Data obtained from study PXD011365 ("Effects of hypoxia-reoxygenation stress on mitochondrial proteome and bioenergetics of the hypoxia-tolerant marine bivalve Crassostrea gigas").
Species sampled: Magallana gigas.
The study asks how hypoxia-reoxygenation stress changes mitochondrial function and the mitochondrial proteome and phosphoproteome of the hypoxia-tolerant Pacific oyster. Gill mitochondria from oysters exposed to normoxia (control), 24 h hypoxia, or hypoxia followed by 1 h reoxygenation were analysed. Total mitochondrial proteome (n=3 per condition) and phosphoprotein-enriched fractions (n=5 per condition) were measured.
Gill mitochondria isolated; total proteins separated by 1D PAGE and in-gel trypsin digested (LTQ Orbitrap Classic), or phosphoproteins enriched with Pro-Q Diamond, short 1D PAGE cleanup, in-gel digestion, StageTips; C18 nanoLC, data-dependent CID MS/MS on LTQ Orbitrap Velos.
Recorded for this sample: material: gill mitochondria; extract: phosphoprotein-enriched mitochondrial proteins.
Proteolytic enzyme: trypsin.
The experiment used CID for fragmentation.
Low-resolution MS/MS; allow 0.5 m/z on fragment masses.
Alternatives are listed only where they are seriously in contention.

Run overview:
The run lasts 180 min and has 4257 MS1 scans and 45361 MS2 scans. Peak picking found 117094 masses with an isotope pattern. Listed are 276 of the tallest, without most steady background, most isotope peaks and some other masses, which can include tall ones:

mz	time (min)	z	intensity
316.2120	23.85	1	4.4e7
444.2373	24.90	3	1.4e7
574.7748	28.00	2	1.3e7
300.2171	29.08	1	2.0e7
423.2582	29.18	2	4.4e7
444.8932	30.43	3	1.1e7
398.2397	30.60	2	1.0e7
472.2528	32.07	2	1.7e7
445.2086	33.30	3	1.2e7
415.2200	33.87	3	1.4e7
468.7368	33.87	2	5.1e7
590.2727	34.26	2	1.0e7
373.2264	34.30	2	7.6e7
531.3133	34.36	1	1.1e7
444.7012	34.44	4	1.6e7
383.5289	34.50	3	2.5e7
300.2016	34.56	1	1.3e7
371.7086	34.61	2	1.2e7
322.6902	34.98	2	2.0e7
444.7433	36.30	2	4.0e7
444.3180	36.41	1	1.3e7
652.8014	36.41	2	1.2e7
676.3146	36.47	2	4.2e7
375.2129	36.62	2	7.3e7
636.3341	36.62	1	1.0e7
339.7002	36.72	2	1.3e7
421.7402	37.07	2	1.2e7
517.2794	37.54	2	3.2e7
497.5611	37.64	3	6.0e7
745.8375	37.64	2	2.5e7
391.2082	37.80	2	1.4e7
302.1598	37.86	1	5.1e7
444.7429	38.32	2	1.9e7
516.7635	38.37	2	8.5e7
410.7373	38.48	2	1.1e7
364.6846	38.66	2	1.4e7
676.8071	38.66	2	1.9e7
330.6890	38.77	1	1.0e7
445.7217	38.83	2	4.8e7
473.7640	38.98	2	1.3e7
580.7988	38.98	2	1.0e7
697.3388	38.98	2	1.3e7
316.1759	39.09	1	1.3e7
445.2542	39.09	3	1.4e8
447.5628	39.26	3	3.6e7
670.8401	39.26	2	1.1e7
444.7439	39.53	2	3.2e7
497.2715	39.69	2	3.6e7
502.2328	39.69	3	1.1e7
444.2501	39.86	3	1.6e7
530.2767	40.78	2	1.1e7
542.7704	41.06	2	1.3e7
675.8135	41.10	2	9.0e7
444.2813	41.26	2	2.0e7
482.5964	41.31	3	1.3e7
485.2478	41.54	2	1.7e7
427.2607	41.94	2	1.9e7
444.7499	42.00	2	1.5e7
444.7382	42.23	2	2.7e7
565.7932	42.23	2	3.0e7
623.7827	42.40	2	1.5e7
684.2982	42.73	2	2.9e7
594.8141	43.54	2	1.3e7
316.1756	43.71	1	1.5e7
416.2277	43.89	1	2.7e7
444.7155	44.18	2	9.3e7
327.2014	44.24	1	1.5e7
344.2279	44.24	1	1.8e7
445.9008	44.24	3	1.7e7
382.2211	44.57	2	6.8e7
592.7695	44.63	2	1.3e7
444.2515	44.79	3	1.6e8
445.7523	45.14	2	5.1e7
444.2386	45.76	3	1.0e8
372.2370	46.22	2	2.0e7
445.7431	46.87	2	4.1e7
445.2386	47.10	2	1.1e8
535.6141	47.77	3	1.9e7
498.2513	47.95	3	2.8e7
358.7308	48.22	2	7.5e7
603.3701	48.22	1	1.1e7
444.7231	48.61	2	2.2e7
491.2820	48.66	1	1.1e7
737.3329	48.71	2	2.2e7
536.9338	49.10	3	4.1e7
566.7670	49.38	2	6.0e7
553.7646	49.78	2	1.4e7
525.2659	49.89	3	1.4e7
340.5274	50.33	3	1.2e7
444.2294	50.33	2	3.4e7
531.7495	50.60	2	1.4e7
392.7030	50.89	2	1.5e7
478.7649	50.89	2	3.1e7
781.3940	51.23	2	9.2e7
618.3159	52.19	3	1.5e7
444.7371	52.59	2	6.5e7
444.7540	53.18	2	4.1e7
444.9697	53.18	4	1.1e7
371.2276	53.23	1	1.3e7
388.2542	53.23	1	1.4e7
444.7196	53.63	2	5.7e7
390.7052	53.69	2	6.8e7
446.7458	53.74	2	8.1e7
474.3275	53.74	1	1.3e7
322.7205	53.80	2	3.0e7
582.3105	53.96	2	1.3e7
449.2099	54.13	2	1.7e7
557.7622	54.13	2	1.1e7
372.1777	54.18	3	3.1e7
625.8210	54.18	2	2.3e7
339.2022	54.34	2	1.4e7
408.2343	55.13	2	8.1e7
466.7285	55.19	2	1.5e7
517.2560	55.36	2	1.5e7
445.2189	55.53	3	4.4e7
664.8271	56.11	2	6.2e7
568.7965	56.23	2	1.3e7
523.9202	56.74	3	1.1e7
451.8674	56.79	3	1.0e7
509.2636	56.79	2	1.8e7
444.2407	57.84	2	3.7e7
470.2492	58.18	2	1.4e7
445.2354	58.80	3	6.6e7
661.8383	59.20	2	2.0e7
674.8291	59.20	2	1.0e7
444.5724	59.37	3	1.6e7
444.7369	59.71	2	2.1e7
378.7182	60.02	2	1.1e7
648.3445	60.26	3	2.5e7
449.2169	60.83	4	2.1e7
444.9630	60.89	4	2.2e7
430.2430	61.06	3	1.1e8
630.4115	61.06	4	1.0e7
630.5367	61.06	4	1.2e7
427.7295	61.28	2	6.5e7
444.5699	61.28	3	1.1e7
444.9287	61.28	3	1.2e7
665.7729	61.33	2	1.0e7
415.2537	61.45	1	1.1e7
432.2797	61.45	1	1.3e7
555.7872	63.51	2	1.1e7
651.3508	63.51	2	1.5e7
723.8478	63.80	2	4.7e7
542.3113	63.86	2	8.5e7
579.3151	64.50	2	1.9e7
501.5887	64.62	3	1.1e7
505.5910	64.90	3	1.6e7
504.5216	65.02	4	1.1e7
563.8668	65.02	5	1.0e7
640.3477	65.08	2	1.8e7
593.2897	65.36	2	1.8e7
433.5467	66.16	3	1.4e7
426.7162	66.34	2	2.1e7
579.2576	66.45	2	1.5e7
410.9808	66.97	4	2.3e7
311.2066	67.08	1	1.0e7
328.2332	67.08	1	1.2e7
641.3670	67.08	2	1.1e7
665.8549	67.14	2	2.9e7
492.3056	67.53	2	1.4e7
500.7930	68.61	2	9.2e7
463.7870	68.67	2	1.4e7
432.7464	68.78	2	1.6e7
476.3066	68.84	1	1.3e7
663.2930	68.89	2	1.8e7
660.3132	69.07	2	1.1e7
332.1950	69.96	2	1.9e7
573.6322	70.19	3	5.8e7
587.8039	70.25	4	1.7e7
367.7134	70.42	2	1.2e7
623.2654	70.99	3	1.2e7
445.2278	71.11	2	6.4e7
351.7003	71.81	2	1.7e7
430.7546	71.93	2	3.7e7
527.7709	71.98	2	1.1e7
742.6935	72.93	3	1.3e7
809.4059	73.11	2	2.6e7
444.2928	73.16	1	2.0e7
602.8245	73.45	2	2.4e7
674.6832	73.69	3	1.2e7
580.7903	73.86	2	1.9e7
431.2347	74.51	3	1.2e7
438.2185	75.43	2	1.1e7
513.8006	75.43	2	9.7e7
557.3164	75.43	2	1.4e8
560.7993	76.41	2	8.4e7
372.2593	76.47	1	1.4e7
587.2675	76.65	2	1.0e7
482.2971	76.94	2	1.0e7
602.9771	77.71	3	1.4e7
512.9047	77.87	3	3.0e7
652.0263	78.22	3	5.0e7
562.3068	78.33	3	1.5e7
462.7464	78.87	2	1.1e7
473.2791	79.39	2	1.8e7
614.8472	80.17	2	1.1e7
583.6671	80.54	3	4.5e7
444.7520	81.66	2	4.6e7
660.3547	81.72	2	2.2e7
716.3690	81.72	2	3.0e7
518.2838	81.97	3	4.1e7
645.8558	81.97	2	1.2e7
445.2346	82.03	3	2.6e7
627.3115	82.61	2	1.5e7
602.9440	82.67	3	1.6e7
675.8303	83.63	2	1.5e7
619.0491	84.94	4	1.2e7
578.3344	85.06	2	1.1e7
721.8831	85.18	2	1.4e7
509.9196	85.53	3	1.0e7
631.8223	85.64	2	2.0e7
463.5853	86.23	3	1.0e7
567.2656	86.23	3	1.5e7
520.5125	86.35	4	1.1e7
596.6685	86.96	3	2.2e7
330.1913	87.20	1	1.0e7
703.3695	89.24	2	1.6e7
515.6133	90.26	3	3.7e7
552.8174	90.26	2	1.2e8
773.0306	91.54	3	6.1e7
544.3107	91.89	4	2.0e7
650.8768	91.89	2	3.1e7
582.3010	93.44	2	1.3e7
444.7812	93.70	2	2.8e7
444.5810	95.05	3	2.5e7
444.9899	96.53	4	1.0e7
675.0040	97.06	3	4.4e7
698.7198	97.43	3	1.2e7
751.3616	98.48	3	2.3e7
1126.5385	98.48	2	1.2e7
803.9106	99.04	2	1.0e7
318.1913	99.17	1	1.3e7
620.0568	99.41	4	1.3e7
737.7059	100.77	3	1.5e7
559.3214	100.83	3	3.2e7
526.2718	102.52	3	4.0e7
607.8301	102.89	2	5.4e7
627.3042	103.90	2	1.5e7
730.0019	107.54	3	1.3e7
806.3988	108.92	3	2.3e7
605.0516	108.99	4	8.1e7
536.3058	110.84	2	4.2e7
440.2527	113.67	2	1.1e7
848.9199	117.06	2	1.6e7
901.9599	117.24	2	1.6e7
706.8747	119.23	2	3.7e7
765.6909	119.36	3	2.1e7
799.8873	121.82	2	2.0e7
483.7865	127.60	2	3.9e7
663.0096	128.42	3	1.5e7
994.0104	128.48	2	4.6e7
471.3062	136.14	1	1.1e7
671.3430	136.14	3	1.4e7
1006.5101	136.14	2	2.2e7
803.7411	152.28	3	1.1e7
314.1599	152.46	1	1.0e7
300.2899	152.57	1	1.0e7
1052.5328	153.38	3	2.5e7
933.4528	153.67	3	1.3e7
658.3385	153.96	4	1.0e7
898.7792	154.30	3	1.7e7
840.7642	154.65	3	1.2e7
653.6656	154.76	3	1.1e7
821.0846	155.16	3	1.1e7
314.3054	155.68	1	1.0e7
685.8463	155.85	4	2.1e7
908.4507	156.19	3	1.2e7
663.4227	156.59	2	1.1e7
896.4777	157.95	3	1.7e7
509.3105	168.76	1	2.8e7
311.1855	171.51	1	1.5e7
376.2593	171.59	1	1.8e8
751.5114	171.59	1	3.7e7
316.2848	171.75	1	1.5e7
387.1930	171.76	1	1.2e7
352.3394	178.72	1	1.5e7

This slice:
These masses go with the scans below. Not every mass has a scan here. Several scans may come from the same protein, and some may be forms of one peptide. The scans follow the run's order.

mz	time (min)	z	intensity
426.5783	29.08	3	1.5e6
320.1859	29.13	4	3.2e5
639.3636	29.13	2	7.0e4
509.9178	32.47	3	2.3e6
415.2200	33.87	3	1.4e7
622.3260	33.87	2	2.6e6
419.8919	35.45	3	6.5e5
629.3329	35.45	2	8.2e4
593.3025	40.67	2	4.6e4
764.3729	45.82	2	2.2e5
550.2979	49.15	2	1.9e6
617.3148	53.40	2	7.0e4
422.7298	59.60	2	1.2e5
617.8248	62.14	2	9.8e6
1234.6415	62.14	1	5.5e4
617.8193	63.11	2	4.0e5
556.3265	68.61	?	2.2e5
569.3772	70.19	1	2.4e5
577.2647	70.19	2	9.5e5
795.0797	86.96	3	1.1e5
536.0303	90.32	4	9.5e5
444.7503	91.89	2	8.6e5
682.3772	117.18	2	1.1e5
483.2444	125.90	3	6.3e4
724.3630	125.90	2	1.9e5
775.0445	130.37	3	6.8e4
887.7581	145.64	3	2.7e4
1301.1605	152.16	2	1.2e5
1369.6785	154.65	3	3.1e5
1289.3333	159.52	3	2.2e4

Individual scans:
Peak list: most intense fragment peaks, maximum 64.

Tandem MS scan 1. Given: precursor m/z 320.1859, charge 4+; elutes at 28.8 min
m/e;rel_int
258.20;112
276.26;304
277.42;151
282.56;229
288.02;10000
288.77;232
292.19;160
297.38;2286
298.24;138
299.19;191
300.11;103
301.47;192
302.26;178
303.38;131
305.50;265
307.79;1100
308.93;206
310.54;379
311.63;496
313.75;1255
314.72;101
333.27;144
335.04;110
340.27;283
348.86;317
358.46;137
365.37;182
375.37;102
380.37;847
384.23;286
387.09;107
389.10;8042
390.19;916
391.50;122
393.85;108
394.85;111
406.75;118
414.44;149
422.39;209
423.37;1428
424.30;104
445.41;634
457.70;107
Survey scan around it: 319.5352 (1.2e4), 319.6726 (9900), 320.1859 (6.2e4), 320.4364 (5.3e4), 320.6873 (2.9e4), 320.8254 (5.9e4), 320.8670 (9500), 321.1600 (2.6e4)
Putative IDs:
1. GHIEKNPLLEK: 75%
Labelled peaks: y_3 at 389.10, b_8³⁺ at 297.38, y_3 M+1 at 390.19, b_6²⁺ at 340.27

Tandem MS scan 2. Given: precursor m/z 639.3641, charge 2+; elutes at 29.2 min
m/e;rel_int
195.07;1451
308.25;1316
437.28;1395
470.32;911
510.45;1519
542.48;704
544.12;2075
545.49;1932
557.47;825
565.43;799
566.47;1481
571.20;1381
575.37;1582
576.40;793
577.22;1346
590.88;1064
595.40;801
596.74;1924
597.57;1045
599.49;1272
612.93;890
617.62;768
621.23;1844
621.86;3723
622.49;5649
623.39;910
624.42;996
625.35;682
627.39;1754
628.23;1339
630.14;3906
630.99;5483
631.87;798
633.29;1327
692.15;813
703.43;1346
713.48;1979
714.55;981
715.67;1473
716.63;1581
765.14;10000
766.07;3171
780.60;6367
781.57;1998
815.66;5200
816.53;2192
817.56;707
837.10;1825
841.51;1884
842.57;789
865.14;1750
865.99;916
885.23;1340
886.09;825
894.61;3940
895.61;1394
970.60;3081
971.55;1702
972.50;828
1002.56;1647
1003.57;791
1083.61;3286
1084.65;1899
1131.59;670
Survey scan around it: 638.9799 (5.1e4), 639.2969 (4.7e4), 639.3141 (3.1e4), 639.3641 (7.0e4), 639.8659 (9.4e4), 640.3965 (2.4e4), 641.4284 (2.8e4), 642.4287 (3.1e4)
Putative IDs:
1. GHIEKNPLLEK: 99%
Labelled peaks: precursor-H2O²⁺ at 630.14, y_9 at 1083.61, y_8 at 970.60, y_6 at 713.48, y_9 M+1 at 1084.65, y_7 at 841.51, y_8 M+1 at 971.55, b_9 at 1002.56, b_10²⁺ at 566.47, b_2 at 195.07, b_4 at 437.28, b_3 at 308.25, y_5 at 599.49, y_6 M+1 at 714.55, b_5 at 565.43, b_9 M+1 at 1003.57, y_7 M+1 at 842.57, y_9²⁺ at 542.48, b_10 at 1131.59

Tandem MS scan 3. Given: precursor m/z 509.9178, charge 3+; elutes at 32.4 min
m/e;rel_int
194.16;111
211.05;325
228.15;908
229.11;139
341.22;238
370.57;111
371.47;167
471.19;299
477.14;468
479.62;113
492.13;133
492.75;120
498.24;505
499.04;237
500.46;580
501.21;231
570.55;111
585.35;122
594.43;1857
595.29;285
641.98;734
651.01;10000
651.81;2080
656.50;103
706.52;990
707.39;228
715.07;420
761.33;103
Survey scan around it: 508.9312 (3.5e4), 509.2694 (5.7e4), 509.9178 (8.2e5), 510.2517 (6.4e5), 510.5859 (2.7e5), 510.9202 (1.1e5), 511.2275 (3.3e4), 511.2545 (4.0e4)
Putative IDs:
1. NISDPGSETPAAVNR: 90%
Labelled peaks: y_13²⁺ at 651.01, b_2 at 228.15, y_13-H2O²⁺ at 641.98, b_2-NH3 at 211.05

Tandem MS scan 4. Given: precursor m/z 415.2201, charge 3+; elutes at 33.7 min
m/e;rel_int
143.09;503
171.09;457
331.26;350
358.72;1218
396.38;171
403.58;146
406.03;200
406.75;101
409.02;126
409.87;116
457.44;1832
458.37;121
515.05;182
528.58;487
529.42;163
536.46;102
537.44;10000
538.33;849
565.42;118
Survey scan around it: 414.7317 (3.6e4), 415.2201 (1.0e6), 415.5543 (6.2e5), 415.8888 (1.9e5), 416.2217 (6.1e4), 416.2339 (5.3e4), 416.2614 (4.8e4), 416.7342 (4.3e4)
Putative IDs:
1. GLC[+57.0215]GSIHSSVVK: 90%
Labelled peaks: y_10²⁺ at 537.44, y_9²⁺ at 457.44, y_10³⁺ at 358.72, a_2 at 143.09, b_2 at 171.09, b_3 at 331.26

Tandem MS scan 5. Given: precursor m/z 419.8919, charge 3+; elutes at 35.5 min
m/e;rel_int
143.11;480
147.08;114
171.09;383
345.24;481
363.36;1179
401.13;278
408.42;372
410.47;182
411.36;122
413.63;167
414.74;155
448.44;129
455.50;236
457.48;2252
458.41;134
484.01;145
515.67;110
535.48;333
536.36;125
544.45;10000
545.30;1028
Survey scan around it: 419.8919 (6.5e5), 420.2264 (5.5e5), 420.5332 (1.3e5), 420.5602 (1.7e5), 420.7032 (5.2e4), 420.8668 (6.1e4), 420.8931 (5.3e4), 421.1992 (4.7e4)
Putative IDs:
1. GLC[+71.0371]GSIHSSVVK: 40%
Labelled peaks: y_10²⁺ at 544.45, y_9²⁺ or b_9²⁺ at 457.48, y_10³⁺ at 363.36, a_2 at 143.11, b_2 at 171.09, y_10-H2O²⁺ at 535.48, y_11³⁺ at 401.13

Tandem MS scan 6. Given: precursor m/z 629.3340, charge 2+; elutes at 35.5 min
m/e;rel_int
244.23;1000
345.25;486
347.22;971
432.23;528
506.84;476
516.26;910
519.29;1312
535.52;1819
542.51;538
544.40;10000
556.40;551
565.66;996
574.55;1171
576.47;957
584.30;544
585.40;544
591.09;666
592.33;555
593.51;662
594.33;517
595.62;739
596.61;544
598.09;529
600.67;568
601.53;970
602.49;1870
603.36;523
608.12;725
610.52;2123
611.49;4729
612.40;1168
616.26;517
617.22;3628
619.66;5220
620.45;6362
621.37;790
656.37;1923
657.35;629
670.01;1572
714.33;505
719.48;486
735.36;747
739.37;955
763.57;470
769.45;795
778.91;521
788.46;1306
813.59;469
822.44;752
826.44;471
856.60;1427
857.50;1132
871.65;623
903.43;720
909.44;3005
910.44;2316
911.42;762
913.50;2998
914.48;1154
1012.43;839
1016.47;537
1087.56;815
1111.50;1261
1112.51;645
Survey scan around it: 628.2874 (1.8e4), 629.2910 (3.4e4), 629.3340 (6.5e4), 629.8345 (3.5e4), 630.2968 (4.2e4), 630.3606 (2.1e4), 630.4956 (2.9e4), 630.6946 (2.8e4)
Putative IDs:
1. GLC[+71.0371]GSIHSSVVK: 75%
Labelled peaks: y_10²⁺ at 544.40, precursor-H2O²⁺ at 620.45, y_9 or b_9 at 913.50, y_6 at 656.37, b_6 at 602.49, y_10-H2O²⁺ at 535.52, y_8 at 856.60, y_5 at 519.29, b_11 at 1111.50, b_7 at 739.37, b_10 at 1012.43, y_10 at 1087.56, y_7 at 769.45, b_11 M+1 at 1112.51, y_6 M+1 at 657.35, b_6-H2O at 584.30, y_4 at 432.23, b_6 M+1 at 603.36, b_8 at 826.44

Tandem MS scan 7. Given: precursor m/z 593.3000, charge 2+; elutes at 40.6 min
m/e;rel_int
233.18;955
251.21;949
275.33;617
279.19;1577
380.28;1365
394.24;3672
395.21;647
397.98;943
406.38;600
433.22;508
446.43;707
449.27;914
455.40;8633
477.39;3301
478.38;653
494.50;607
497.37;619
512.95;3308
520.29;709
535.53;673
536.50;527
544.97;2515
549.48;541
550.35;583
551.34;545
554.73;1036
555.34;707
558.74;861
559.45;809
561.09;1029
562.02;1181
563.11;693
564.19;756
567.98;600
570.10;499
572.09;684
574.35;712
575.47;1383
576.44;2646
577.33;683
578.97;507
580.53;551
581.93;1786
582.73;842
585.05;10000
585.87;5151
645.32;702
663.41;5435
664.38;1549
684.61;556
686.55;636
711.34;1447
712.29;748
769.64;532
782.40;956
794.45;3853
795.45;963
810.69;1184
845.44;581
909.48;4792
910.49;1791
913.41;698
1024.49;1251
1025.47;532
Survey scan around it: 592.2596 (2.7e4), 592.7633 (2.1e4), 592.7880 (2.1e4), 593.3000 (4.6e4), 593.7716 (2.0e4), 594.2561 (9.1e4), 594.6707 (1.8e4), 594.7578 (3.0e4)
Putative IDs: not identified

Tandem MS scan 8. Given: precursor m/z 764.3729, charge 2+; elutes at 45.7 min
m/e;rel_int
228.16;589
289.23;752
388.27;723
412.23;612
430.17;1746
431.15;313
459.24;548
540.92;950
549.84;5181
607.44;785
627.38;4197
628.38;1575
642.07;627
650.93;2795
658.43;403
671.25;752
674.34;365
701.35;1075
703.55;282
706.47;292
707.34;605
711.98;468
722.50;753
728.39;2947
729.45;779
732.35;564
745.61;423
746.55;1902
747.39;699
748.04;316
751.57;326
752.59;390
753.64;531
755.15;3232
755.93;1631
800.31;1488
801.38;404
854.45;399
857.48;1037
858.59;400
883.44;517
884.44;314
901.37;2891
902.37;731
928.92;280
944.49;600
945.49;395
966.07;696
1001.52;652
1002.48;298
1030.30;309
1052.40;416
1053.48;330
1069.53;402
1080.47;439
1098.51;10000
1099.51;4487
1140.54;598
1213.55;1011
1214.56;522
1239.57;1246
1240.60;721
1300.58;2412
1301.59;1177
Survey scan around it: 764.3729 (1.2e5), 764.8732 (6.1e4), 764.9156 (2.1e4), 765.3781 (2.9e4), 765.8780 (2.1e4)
Putative IDs:
1. NISDPGSETPAAVNR: 99%
Labelled peaks: y_11 at 1098.51, y_11²⁺ at 549.84, y_11 M+1 at 1099.51, y_6 at 627.38, precursor-H2O²⁺ at 755.15, y_7 at 728.39, b_9 at 901.37, y_13²⁺ at 650.93, y_13 at 1300.58, b_4 at 430.17, y_6 M+1 at 628.38, b_8 at 800.31, b_13 at 1239.57, y_13 M+1 at 1301.59, y_8 at 857.48, y_12 at 1213.55, y_11-H2O²⁺ at 540.92, y_12²⁺ at 607.44, y_7 M+1 at 729.45, y_2 at 289.23, b_7 at 671.25, b_9 M+1 at 902.37, y_3 at 388.27, b_13 M+1 at 1240.60, y_10 at 1001.52, b_4-H2O at 412.23, y_14²⁺ at 707.34, y_9 at 944.49, b_12 at 1140.54, b_2 at 228.16, y_4 at 459.24, y_12 M+1 at 1214.56, b_9-H2O at 883.44, y_11-H2O at 1080.47, b_11-NH3 at 1052.40, b_8 M+1 at 801.38, b_11 at 1069.53, y_8 M+1 at 858.59, y_9 M+1 at 945.49, b_11-NH3 M+1 at 1053.48, b_4 M+1 at 431.15, y_10 M+1 at 1002.48

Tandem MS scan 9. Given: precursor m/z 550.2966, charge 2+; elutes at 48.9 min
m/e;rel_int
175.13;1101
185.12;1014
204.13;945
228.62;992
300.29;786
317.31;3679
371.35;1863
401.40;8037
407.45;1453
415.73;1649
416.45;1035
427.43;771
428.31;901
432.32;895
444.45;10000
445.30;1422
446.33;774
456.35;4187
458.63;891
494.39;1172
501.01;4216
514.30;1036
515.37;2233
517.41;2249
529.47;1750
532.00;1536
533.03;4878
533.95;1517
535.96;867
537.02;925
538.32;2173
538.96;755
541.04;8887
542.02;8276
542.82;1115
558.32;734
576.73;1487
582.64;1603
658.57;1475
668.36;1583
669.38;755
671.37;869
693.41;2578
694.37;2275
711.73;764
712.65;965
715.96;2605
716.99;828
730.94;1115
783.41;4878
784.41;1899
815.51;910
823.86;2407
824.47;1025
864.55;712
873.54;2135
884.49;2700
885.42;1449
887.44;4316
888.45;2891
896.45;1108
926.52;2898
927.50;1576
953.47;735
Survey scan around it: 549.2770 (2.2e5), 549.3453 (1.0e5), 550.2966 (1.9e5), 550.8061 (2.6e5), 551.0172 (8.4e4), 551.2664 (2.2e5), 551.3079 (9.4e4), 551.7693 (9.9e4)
Putative IDs:
1. VLGHFNDIGK: 99%
Labelled peaks: y_8²⁺ at 444.45, precursor-H2O²⁺ at 541.04, b_7 at 783.41, y_8 at 887.44, y_9²⁺ at 501.01, y_3 at 317.31, y_8 M+1 at 888.45, y_6 at 693.41, b_7 M+1 at 784.41, y_7²⁺ at 415.73, b_6 at 668.36, b_4 at 407.45, b_8 at 896.45, a_2 at 185.12, y_2 at 204.13, y_4 at 432.32, y_3-NH3 at 300.29, b_6 M+1 at 669.38, b_9 at 953.47

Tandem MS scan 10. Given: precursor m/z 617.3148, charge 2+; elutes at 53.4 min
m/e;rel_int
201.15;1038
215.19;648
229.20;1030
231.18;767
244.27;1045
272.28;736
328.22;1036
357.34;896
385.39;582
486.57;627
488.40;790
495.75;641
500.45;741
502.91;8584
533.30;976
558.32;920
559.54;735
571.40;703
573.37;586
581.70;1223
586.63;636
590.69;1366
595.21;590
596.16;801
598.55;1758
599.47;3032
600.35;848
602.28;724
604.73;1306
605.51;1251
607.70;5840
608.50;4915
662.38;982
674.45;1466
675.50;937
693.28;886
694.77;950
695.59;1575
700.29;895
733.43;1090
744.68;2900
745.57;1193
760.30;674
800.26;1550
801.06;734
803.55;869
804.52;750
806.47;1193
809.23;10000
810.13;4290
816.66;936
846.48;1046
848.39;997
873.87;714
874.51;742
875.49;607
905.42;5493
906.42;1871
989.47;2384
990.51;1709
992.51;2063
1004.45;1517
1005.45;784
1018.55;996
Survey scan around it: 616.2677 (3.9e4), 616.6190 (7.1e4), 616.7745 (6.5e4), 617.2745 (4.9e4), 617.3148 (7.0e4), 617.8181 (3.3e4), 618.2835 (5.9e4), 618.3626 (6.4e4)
Putative IDs: unidentified

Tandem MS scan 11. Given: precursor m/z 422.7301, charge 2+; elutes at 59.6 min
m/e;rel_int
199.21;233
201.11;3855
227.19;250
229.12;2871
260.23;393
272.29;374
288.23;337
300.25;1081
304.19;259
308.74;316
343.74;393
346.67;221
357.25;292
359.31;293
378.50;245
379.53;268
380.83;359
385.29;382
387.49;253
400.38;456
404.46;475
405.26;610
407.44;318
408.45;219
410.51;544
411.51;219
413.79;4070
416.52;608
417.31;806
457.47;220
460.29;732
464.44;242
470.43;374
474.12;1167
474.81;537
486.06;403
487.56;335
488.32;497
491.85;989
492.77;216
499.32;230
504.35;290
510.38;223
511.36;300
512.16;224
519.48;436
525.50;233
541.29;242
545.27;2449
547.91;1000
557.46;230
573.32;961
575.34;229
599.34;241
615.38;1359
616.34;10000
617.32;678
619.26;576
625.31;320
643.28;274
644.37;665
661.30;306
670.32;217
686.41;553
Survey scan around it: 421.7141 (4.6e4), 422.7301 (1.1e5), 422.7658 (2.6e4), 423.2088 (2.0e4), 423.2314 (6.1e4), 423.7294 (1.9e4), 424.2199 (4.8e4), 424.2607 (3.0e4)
Putative IDs:
1. DIAGALER: 99%
Labelled peaks: y_6 at 616.34, precursor-H2O²⁺ at 413.79, a_2 at 201.11, b_2 at 229.12, y_5 at 545.27, b_3 at 300.25, y_3 at 417.31, y_6 M+1 at 617.32, y_4 at 488.32, b_4 at 357.25, y_2 at 304.19, b_6 at 541.29, y_6-NH3 at 599.34, b_7 at 670.32

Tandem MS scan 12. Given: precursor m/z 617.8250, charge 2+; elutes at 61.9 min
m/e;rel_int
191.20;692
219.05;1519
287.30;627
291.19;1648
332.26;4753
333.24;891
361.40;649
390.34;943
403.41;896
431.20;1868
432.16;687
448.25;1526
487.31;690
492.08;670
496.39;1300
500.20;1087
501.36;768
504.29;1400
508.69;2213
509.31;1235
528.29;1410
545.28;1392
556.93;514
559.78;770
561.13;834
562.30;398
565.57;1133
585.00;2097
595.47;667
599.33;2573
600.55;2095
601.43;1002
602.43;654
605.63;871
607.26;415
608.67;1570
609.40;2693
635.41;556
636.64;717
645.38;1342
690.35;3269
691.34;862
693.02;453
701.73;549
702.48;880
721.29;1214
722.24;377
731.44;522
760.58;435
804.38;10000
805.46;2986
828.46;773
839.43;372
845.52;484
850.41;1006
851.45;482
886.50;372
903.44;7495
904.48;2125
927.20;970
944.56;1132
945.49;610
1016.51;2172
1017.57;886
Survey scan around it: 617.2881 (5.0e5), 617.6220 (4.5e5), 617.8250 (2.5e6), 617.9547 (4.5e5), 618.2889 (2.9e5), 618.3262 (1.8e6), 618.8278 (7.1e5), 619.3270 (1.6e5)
Putative IDs:
1. AFIVNADNVGSK: 99%
Labelled peaks: y_8 at 804.38, y_9 at 903.44, b_3 at 332.26, y_7 at 690.35, y_8 M+1 at 805.46, b_6-NH3 at 599.33, y_10²⁺ at 508.69, y_10 at 1016.51, y_9 M+1 at 904.48, b_4 at 431.20, y_3 at 291.19, precursor-H2O²⁺ at 608.67, b_2 at 219.05, b_5-NH3 at 528.29, y_5 at 504.29, b_5 at 545.28, b_9 at 944.56, y_4 at 390.34, y_10 M+1 at 1017.57, y_7 M+1 at 691.34, b_8-NH3 at 828.46, a_2 at 191.20, y_5-NH3 at 487.31, b_4 M+1 at 432.16, b_9 M+1 at 945.49, b_7 at 731.44, b_8 at 845.52, y_9-NH3 at 886.50

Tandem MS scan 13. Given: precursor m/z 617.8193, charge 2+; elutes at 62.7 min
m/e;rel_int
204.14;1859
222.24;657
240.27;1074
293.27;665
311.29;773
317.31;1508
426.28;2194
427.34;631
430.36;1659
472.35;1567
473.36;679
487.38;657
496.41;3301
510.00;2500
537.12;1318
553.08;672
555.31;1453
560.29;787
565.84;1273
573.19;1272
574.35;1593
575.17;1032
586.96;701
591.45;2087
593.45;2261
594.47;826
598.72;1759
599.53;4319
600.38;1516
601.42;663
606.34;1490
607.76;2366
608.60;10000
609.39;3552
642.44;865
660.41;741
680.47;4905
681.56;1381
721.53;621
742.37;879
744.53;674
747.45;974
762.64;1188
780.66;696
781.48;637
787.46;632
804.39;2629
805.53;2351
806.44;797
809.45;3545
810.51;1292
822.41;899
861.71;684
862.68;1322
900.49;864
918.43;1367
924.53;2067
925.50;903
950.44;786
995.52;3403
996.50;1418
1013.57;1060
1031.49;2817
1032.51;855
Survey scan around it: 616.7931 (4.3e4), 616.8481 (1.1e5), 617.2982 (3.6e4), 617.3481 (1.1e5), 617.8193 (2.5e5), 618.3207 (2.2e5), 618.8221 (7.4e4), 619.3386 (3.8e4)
Putative IDs:
1. [-17.0265]-QKADESYLIGK: 99%
Labelled peaks: precursor-H2O²⁺ at 608.60, y_6 at 680.47, y_7 at 809.45, y_9 at 995.52, b_9 at 1031.49, y_5 at 593.45, b_4 at 426.28, y_8 at 924.53, y_2 at 204.14, y_4 at 430.36, y_3 at 317.31, b_5 at 555.31, y_9 M+1 at 996.50, y_6 M+1 at 681.56, b_8 at 918.43, y_7 M+1 at 810.51, b_2 at 240.27, b_9-H2O at 1013.57, y_8 M+1 at 925.50, b_6 at 642.44, b_8-H2O at 900.49, b_9 M+1 at 1032.51, y_5 M+1 at 594.47, b_3 at 311.29, b_3-H2O at 293.27, b_2-H2O at 222.24, b_7-H2O at 787.46, b_4 M+1 at 427.34

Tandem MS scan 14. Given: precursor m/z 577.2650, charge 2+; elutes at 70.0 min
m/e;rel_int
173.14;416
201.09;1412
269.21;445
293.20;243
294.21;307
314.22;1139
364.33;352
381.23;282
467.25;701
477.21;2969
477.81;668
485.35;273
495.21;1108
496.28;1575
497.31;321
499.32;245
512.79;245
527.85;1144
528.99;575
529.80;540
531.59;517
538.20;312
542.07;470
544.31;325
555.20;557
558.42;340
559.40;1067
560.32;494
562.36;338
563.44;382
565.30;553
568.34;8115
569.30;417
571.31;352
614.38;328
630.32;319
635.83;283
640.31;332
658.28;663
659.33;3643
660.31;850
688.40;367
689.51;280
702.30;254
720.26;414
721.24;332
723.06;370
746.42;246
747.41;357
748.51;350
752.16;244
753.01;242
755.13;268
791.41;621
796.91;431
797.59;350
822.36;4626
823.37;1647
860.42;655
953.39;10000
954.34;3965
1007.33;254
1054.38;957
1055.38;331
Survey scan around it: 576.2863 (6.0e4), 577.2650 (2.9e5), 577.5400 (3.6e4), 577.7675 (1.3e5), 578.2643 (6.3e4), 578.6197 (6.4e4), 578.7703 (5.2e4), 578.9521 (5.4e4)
Putative IDs:
1. VTMYYN[+0.9840]SFK: 99%
Labelled peaks: y_7 at 953.39, precursor-H2O²⁺ at 568.34, y_6 at 822.36, y_7 M+1 at 954.34, y_5 at 659.33, b_4-H2O or y_7²⁺ at 477.21, y_6 M+1 at 823.37, y_4 at 496.28, b_2 at 201.09, y_8²⁺ at 527.85, b_3-H2O at 314.22, b_4 at 495.21, y_8 at 1054.38, y_5 M+1 at 660.31, a_4 at 467.25, b_5 at 658.28, b_7 at 860.42, a_2 at 173.14, b_5-H2O at 640.31, y_8 M+1 at 1055.38, y_4 M+1 at 497.31, a_5 at 630.32, y_2 at 294.21, y_3 at 381.23, b_8 at 1007.33

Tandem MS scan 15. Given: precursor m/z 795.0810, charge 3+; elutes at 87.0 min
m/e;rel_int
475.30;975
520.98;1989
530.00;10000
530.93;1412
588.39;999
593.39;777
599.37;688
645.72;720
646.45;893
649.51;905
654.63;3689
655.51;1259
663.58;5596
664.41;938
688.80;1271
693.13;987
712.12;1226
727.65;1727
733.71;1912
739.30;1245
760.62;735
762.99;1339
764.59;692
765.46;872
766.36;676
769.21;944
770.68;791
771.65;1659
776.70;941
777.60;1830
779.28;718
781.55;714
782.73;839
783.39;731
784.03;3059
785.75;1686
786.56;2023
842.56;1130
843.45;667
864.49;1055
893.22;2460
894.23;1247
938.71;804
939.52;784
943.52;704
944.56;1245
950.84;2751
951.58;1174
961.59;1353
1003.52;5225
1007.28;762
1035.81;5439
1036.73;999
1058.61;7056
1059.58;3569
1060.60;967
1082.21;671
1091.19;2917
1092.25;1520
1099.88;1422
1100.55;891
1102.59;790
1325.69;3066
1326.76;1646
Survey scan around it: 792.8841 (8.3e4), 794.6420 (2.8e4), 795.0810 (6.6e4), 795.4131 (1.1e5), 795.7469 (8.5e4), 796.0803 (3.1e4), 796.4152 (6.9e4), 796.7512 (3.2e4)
Putative IDs:
1. GQQGLDSRPGESLPPVDFDKLK: 99%
Labelled peaks: y_9²⁺ at 530.00, y_9 at 1058.61, b_13²⁺ at 663.58, y_19²⁺ at 1035.81, b_13-H2O²⁺ at 654.63, y_9 M+1 at 1059.58, b_13 at 1325.69, y_17²⁺ at 950.84, y_16²⁺ at 893.22, y_20³⁺ at 733.71, y_14²⁺ at 771.65, b_13 M+1 at 1326.76, y_20²⁺ at 1099.88, y_8 at 961.59, y_8-NH3 at 944.56, b_14²⁺ at 712.12, b_8 at 842.56, y_7 at 864.49, y_6 at 765.46, y_18²⁺ at 1007.28, b_15²⁺ at 760.62, y_8-H2O at 943.52, b_6 at 599.37, b_8 M+1 at 843.45

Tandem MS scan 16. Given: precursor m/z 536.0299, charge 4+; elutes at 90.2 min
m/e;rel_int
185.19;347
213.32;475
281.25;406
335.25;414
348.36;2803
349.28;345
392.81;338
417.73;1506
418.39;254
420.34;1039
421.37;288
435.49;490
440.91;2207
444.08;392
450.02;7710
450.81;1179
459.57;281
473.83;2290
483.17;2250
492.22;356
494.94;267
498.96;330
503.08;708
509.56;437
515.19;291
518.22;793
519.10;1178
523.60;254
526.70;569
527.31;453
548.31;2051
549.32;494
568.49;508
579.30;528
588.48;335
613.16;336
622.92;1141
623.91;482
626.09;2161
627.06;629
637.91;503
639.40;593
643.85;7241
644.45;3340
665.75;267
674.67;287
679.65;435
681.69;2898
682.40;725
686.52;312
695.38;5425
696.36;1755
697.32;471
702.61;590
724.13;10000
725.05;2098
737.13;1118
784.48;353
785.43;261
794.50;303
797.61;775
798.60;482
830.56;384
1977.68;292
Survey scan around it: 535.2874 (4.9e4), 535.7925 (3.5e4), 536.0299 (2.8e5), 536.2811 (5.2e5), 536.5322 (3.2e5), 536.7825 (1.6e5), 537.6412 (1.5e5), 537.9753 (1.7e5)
Putative IDs:
1. VLGHFN[+0.9840]DIGKAPPVFQDASK: 90%
Labelled peaks: b_14²⁺ at 724.13, b_13³⁺ at 450.02, y_18³⁺ at 643.85, y_6 at 695.38, y_19³⁺ at 681.69, y_6²⁺ at 348.36, b_14³⁺ at 483.17, b_12²⁺ at 626.09, y_5 at 548.31, y_6 M+1 at 696.36, b_12³⁺ at 417.73, y_12²⁺ at 622.92, y_14²⁺ at 737.13, y_4 at 420.34, b_15²⁺ at 797.61, y_16³⁺ at 579.30, b_11-H2O²⁺ at 568.49, y_5 M+1 at 549.32, b_2 at 213.32, y_13²⁺ at 679.65, b_6²⁺ at 335.25, b_7 at 784.48, a_2 at 185.19, b_7²⁺ at 392.81, y_4 M+1 at 421.37, b_13²⁺ at 674.67, y_9²⁺ at 494.94

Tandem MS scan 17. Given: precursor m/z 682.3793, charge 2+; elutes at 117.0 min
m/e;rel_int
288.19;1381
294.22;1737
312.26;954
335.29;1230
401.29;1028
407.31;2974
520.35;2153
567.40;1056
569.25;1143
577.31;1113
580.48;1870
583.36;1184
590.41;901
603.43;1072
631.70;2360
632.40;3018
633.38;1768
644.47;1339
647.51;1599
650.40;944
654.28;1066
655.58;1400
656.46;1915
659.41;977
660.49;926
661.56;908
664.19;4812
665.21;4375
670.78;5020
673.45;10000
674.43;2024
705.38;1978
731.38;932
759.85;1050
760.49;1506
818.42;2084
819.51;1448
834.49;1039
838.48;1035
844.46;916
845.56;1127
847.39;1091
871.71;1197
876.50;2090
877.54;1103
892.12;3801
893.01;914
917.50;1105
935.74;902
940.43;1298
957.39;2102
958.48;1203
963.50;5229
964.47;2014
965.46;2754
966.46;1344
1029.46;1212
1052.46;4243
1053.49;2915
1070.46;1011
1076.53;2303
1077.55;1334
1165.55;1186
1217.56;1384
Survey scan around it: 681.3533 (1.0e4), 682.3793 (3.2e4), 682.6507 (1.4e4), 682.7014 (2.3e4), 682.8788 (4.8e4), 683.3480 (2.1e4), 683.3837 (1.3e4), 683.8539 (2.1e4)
Putative IDs:
1. TGELSNELILFK: 98%
Labelled peaks: precursor-H2O²⁺ at 673.45, y_8 at 963.50, b_10-H2O at 1052.46, y_3 at 407.31, y_9 at 1076.53, y_4 at 520.35, b_9 at 957.39, y_7 at 876.50, y_8 M+1 at 964.47, y_5 at 633.38, y_2 at 294.22, b_11 at 1217.56, b_3 at 288.19, y_9 M+1 at 1077.55, b_9-NH3 at 940.43, b_9 M+1 at 958.48, y_7 M+1 at 877.54, y_10²⁺ at 603.43, b_4 at 401.29, b_10 at 1070.46, b_7 at 731.38, b_8 at 844.46

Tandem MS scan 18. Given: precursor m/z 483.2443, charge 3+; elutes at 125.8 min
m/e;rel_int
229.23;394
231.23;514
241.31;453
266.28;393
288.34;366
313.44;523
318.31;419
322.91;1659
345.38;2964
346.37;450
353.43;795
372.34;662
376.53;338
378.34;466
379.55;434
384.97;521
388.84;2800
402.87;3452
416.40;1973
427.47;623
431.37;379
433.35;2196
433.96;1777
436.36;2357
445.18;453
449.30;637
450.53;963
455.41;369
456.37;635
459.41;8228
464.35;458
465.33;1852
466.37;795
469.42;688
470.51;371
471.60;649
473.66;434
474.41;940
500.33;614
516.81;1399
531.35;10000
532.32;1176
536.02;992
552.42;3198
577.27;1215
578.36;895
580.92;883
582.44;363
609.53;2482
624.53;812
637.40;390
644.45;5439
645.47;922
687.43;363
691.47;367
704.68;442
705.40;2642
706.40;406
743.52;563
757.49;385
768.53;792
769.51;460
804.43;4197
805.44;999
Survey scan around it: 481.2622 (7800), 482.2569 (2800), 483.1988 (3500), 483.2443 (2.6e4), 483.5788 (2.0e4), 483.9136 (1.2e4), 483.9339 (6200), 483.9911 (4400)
Putative IDs:
1. DDFAQQVLDAGIR: 99%
Labelled peaks: y_5 at 531.35, b_8²⁺ at 459.41, y_6 at 644.45, b_7 at 804.43, b_7²⁺ at 402.87, b_10²⁺ at 552.42, y_3 at 345.38, b_6 at 705.40, y_11²⁺ at 609.53, y_8²⁺ at 436.36, y_4 at 416.40, y_6²⁺ at 322.91, b_9²⁺ at 516.81, b_5 at 577.27, y_5 M+1 at 532.32, b_7 M+1 at 805.44, y_10²⁺ at 536.02, b_8-H2O²⁺ at 450.53, y_6 M+1 at 645.47, b_11²⁺ at 580.92, y_7²⁺ at 372.34, b_4 at 449.30, y_9²⁺ at 500.33, y_7 at 743.52, b_2 at 231.23, b_3 at 378.34, b_6 M+1 at 706.40, b_12²⁺ at 637.40, y_2 at 288.34

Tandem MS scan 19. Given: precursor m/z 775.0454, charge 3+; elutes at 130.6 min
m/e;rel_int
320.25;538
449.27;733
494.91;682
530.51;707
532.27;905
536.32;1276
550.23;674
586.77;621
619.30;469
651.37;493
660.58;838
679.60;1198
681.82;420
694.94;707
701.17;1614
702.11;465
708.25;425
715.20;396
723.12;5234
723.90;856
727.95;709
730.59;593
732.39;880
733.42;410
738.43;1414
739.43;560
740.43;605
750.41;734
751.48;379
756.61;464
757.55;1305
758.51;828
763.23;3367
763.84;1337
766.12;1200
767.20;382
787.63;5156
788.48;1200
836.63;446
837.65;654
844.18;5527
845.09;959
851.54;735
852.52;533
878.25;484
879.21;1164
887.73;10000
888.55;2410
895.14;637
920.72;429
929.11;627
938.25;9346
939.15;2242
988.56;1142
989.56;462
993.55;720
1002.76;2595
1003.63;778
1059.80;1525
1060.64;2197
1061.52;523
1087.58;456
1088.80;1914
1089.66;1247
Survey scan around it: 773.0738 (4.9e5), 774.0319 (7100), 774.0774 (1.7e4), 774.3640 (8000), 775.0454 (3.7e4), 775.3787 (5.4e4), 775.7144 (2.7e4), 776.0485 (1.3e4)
Putative IDs:
1. FGDETSLESNALAHLSDVYVR: 99%
Labelled peaks: y_16²⁺ at 887.73, y_17²⁺ at 938.25, y_15²⁺ at 844.18, y_13²⁺ at 723.12, y_14²⁺ at 787.63, y_18²⁺ at 1002.76, y_20²⁺ at 1088.80, y_6 at 738.43, y_4 at 536.32, y_12²⁺ at 679.60, y_8 at 988.56, b_7-H2O at 732.39, y_7 at 851.54, b_7 at 750.41, b_4 at 449.27, y_8²⁺ at 494.91, b_5 at 550.23, y_6 M+1 at 739.43, b_3 at 320.25, y_5 at 651.37, b_6-H2O at 619.30, y_8 M+1 at 989.56, b_7-H2O M+1 at 733.42, b_7 M+1 at 751.48

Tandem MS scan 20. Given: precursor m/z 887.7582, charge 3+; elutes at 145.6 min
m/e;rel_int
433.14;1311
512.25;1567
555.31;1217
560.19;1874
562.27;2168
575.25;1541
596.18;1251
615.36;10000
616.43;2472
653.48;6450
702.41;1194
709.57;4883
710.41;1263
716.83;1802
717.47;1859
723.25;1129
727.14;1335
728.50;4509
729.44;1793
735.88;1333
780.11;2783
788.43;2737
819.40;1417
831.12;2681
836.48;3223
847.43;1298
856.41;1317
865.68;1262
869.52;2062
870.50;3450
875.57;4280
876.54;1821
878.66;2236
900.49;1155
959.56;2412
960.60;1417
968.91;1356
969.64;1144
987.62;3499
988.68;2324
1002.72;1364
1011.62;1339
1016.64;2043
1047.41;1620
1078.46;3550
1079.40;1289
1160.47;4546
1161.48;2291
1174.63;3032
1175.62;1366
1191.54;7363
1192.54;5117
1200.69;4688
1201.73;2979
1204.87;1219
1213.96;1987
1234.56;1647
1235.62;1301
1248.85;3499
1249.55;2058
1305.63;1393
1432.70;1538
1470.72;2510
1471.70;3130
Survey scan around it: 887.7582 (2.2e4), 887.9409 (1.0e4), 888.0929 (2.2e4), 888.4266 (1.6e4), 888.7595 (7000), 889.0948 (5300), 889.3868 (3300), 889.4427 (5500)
Putative IDs:
1. SGNSDVYINQIPGGQYTNLQFQAF: 90%
Labelled peaks: b_11 at 1191.54, b_11 M+1 at 1192.54, b_10 at 1078.46, b_23²⁺ at 1248.85, b_8 at 836.48, b_11-NH3 at 1174.63, y_13 at 1470.72, b_6 at 560.19, y_4 at 512.25, b_8-NH3 at 819.40, b_11-NH3 M+1 at 1175.62, b_19-H2O²⁺ at 1002.72, b_19²⁺ at 1011.62, a_5 at 433.14, b_16²⁺ at 847.43, b_10 M+1 at 1079.40, b_7 at 723.25

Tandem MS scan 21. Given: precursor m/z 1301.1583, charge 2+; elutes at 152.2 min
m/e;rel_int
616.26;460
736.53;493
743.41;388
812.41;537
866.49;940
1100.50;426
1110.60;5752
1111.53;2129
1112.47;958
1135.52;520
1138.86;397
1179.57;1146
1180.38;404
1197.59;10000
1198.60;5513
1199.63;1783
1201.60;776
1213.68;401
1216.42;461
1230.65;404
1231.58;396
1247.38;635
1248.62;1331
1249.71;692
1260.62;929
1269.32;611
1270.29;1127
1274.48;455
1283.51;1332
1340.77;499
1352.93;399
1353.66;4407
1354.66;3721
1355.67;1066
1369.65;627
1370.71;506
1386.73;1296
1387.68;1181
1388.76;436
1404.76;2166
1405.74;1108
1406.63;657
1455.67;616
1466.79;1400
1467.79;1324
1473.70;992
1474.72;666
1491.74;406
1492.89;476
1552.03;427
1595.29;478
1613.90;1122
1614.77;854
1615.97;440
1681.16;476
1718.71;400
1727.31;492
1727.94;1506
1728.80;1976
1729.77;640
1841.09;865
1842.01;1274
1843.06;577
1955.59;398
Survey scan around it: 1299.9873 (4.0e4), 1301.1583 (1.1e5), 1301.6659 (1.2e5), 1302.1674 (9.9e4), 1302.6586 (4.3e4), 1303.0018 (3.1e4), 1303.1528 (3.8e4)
Putative IDs:
1. VGSSESTLLNM[+15.9949]LGVSPFSYGLAVEK: 90%
Labelled peaks: y_11 at 1197.59, y_10 at 1110.60, y_11 M+1 at 1198.60, y_13 at 1353.66, y_13 M+1 at 1354.66, b_14 at 1404.76, y_10 M+1 at 1111.53, y_16 M+1 at 1728.80, y_16 at 1727.94, y_14 at 1466.79, b_12 at 1248.62, y_14 M+1 at 1467.79, b_14-H2O at 1386.73, y_11-H2O or y_22²⁺ at 1179.57, y_15 at 1613.90, b_14 M+1 at 1405.74, b_15-H2O at 1473.70, y_8 at 866.49, y_17 at 1841.09, y_15 M+1 at 1614.77, b_12 M+1 at 1249.71, b_11 at 1135.52, y_6 at 616.26, b_15 at 1491.74, b_12-H2O at 1230.65, b_8-H2O at 743.41

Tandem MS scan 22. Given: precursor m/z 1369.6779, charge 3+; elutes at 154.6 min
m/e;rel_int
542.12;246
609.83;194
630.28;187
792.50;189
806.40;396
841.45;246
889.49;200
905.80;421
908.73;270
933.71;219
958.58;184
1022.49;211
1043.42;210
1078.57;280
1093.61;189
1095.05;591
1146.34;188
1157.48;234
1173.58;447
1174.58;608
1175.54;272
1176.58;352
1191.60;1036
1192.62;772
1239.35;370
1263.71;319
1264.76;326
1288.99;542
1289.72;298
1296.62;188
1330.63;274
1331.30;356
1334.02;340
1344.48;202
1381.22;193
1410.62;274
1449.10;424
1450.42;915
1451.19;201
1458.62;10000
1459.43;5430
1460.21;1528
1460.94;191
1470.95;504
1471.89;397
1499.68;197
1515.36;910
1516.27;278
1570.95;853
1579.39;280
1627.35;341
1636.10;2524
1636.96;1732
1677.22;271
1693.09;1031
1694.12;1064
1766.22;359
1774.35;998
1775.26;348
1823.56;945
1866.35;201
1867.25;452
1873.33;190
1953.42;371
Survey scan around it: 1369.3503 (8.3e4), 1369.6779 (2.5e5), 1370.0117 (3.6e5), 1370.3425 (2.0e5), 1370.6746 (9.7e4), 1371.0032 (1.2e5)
Putative IDs:
1. SGNSDVYINQIPGGQYTNLQFQ[+0.9840]AFSLGLADQFEEVKK: 35%
2. SGNSDVYINQIPGGQYTN[+0.9840]LQFQAFSLGLADQFEEVKK: 25%
3. SGNSDVYINQIPGGQYTNLQ[+0.9840]FQAFSLGLADQFEEVKK: 15%
4. SGNSDVYINQIPGGQ[+0.9840]YTNLQFQAFSLGLADQFEEVKK: 5%
Labelled peaks for the leading candidate: y_26²⁺ at 1458.62, b_11 at 1191.60, y_30²⁺ at 1693.09, y_31²⁺ at 1774.35, y_27²⁺ at 1515.36, b_11 M+1 at 1192.62, b_12 at 1288.99, y_14²⁺ at 806.40, y_11 at 1263.71, b_10 at 1078.57, y_25²⁺ at 1410.62, y_20²⁺ at 1157.48, b_9-NH3 at 933.71, y_23-H2O²⁺ at 1344.48

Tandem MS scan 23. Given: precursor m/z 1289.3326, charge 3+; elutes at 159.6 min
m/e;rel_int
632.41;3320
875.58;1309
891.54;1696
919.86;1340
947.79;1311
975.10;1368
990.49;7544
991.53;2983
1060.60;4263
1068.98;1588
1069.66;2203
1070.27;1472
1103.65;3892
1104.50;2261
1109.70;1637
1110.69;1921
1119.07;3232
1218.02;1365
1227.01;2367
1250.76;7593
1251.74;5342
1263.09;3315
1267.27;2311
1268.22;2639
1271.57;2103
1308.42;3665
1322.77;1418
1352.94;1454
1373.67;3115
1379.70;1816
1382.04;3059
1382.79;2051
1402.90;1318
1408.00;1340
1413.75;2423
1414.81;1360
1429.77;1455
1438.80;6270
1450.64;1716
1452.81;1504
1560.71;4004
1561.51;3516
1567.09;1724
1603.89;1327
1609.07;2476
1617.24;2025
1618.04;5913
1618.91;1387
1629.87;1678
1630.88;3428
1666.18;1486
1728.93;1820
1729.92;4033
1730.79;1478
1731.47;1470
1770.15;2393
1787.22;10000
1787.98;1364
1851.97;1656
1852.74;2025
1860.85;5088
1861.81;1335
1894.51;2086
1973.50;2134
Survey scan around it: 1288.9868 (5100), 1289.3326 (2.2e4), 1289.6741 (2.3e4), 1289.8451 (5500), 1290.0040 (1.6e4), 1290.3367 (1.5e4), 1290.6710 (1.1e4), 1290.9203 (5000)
Putative IDs:
1. TN[+0.9840]IPFLLNVLQHDQFLSGVVDTYFIDENPQLFK: 45%
2. TNIPFLLN[+0.9840]VLQHDQFLSGVVDTYFIDENPQLFK: 30%
3. TNIPFLLNVLQ[+0.9840]HDQFLSGVVDTYFIDENPQLFK: 10%
4. TNIPFLLNVLQHDQ[+0.9840]FLSGVVDTYFIDENPQLFK: 5%
Labelled peaks for the leading candidate: b_31²⁺ at 1787.22, y_10 at 1250.76, y_8 at 990.49, b_25²⁺ at 1438.80, b_28²⁺ at 1618.04, y_10 M+1 at 1251.74, b_32²⁺ at 1860.85, y_27³⁺ or b_19-H2O²⁺ at 1060.60, b_27²⁺ at 1560.71, y_9 at 1103.65, b_23²⁺ at 1308.42, y_5 at 632.41, b_20²⁺ at 1119.07, b_24²⁺ at 1382.04, b_28-H2O²⁺ at 1609.07, y_11 at 1413.75, b_22²⁺ at 1227.01, y_9 M+1 at 1104.50, b_19²⁺ at 1069.66, y_14 at 1728.93, b_15²⁺ at 891.54, y_13 at 1629.87, b_10-NH3 at 1109.70, b_29²⁺ at 1666.18, b_25-H2O²⁺ at 1429.77, y_11 M+1 at 1414.81, y_7 at 875.58

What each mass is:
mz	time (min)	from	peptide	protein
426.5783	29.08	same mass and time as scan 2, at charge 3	GHIEKNPLLEK	60S acidic ribosomal protein P0 (K1QWX2)
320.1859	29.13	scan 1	GHIEKNPLLEK (uncertain)	60S acidic ribosomal protein P0 (K1QWX2), if the peptide is right
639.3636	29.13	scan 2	GHIEKNPLLEK	60S acidic ribosomal protein P0 (K1QWX2)
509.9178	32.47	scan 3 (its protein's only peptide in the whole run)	NISDPGSETPAAVNR	Ferric-chelate reductase 1 (A0A8W8MXE0) (rests on one peptide)
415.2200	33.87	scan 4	GLC[+57.0215]GSIHSSVVK	F-ATPase gamma subunit (A0A8W8LM86)
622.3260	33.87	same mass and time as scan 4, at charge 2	GLC[+57.0215]GSIHSSVVK	F-ATPase gamma subunit (A0A8W8LM86)
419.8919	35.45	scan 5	GLC[+71.0371]GSIHSSVVK (only a guess)	F-ATPase gamma subunit (A0A8W8LM86), if the peptide is right
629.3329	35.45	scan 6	GLC[+71.0371]GSIHSSVVK (uncertain)	F-ATPase gamma subunit (A0A8W8LM86), if the peptide is right
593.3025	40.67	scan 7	unknown	-
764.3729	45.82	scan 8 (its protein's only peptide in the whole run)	NISDPGSETPAAVNR	Ferric-chelate reductase 1 (A0A8W8MXE0) (rests on one peptide)
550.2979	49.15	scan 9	VLGHFNDIGK	F-ATPase gamma subunit (A0A8W8LM86)
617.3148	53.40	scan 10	unknown	-
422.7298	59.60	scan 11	DIAGALER	Probable arginine--tRNA ligase, mitochondrial (K1Q462)
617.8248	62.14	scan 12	AFIVNADNVGSK	60S acidic ribosomal protein P0 (K1QWX2)
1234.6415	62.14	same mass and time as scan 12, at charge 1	AFIVNADNVGSK	60S acidic ribosomal protein P0 (K1QWX2)
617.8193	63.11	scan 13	[-17.0265]-QKADESYLIGK	pyruvate carboxylase (K1QHI5)
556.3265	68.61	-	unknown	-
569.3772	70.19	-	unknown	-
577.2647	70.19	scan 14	VTMYYN[+0.9840]SFK	F-ATPase gamma subunit (A0A8W8LM86)
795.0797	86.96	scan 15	GQQGLDSRPGESLPPVDFDKLK	pyruvate carboxylase (K1QHI5)
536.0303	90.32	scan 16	VLGHFN[+0.9840]DIGKAPPVFQDASK	F-ATPase gamma subunit (A0A8W8LM86)
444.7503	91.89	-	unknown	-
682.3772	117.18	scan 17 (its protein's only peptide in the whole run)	TGELSNELILFK	DNA 3'-5' helicase (A0A8W8N9W0) (rests on one peptide)
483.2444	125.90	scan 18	DDFAQQVLDAGIR	pyruvate carboxylase (K1QHI5)
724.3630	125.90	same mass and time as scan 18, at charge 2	DDFAQQVLDAGIR	pyruvate carboxylase (K1QHI5)
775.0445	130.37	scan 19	FGDETSLESNALAHLSDVYVR	Probable arginine--tRNA ligase, mitochondrial (K1Q462)
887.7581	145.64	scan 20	SGNSDVYINQIPGGQYTNLQFQAF	pyruvate carboxylase (K1QHI5)
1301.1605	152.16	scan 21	VGSSESTLLNM[+15.9949]LGVSPFSYGLAVEK	60S acidic ribosomal protein P0 (K1QWX2)
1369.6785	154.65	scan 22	SGNSDVYINQIPGGQYTNLQFQ[+0.9840]AFSLGLADQFEEVKK (only a guess)	pyruvate carboxylase (K1QHI5), if the peptide is right
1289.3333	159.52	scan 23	TN[+0.9840]IPFLLNVLQHDQFLSGVVDTYFIDENPQLFK (site uncertain)	pyruvate carboxylase (K1QHI5)

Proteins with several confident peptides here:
- Scans 2, 12 and 21: 3 peptides of 60S acidic ribosomal protein P0 (CGI_10010682, K1QWX2, Magallana gigas). These scans cover residues 27-38, 67-77 and 167-191 of its 314 residues. Scan 1 may belong here too.
- Scans 4, 9, 14 and 16: 4 peptides of F-ATPase gamma subunit (A0A8W8LM86, Magallana gigas). These scans cover residues 93-104, 137-156 and 172-180 of its 317 residues. Scans 5 and 6 may belong here too.
- Scans 11 and 19: 2 peptides of Probable arginine--tRNA ligase, mitochondrial (CGI_10019203, K1Q462, Magallana gigas). These scans cover residues 191-211 and 331-338 of its 886 residues.
- Scans 13, 15, 18, 20 and 23: 5 peptides of pyruvate carboxylase (CGI_10017251, K1QHI5, Magallana gigas). These scans cover residues 263-273, 310-322, 642-674, 1050-1073 and 1164-1185 of its 1374 residues. Scan 22 may belong here too.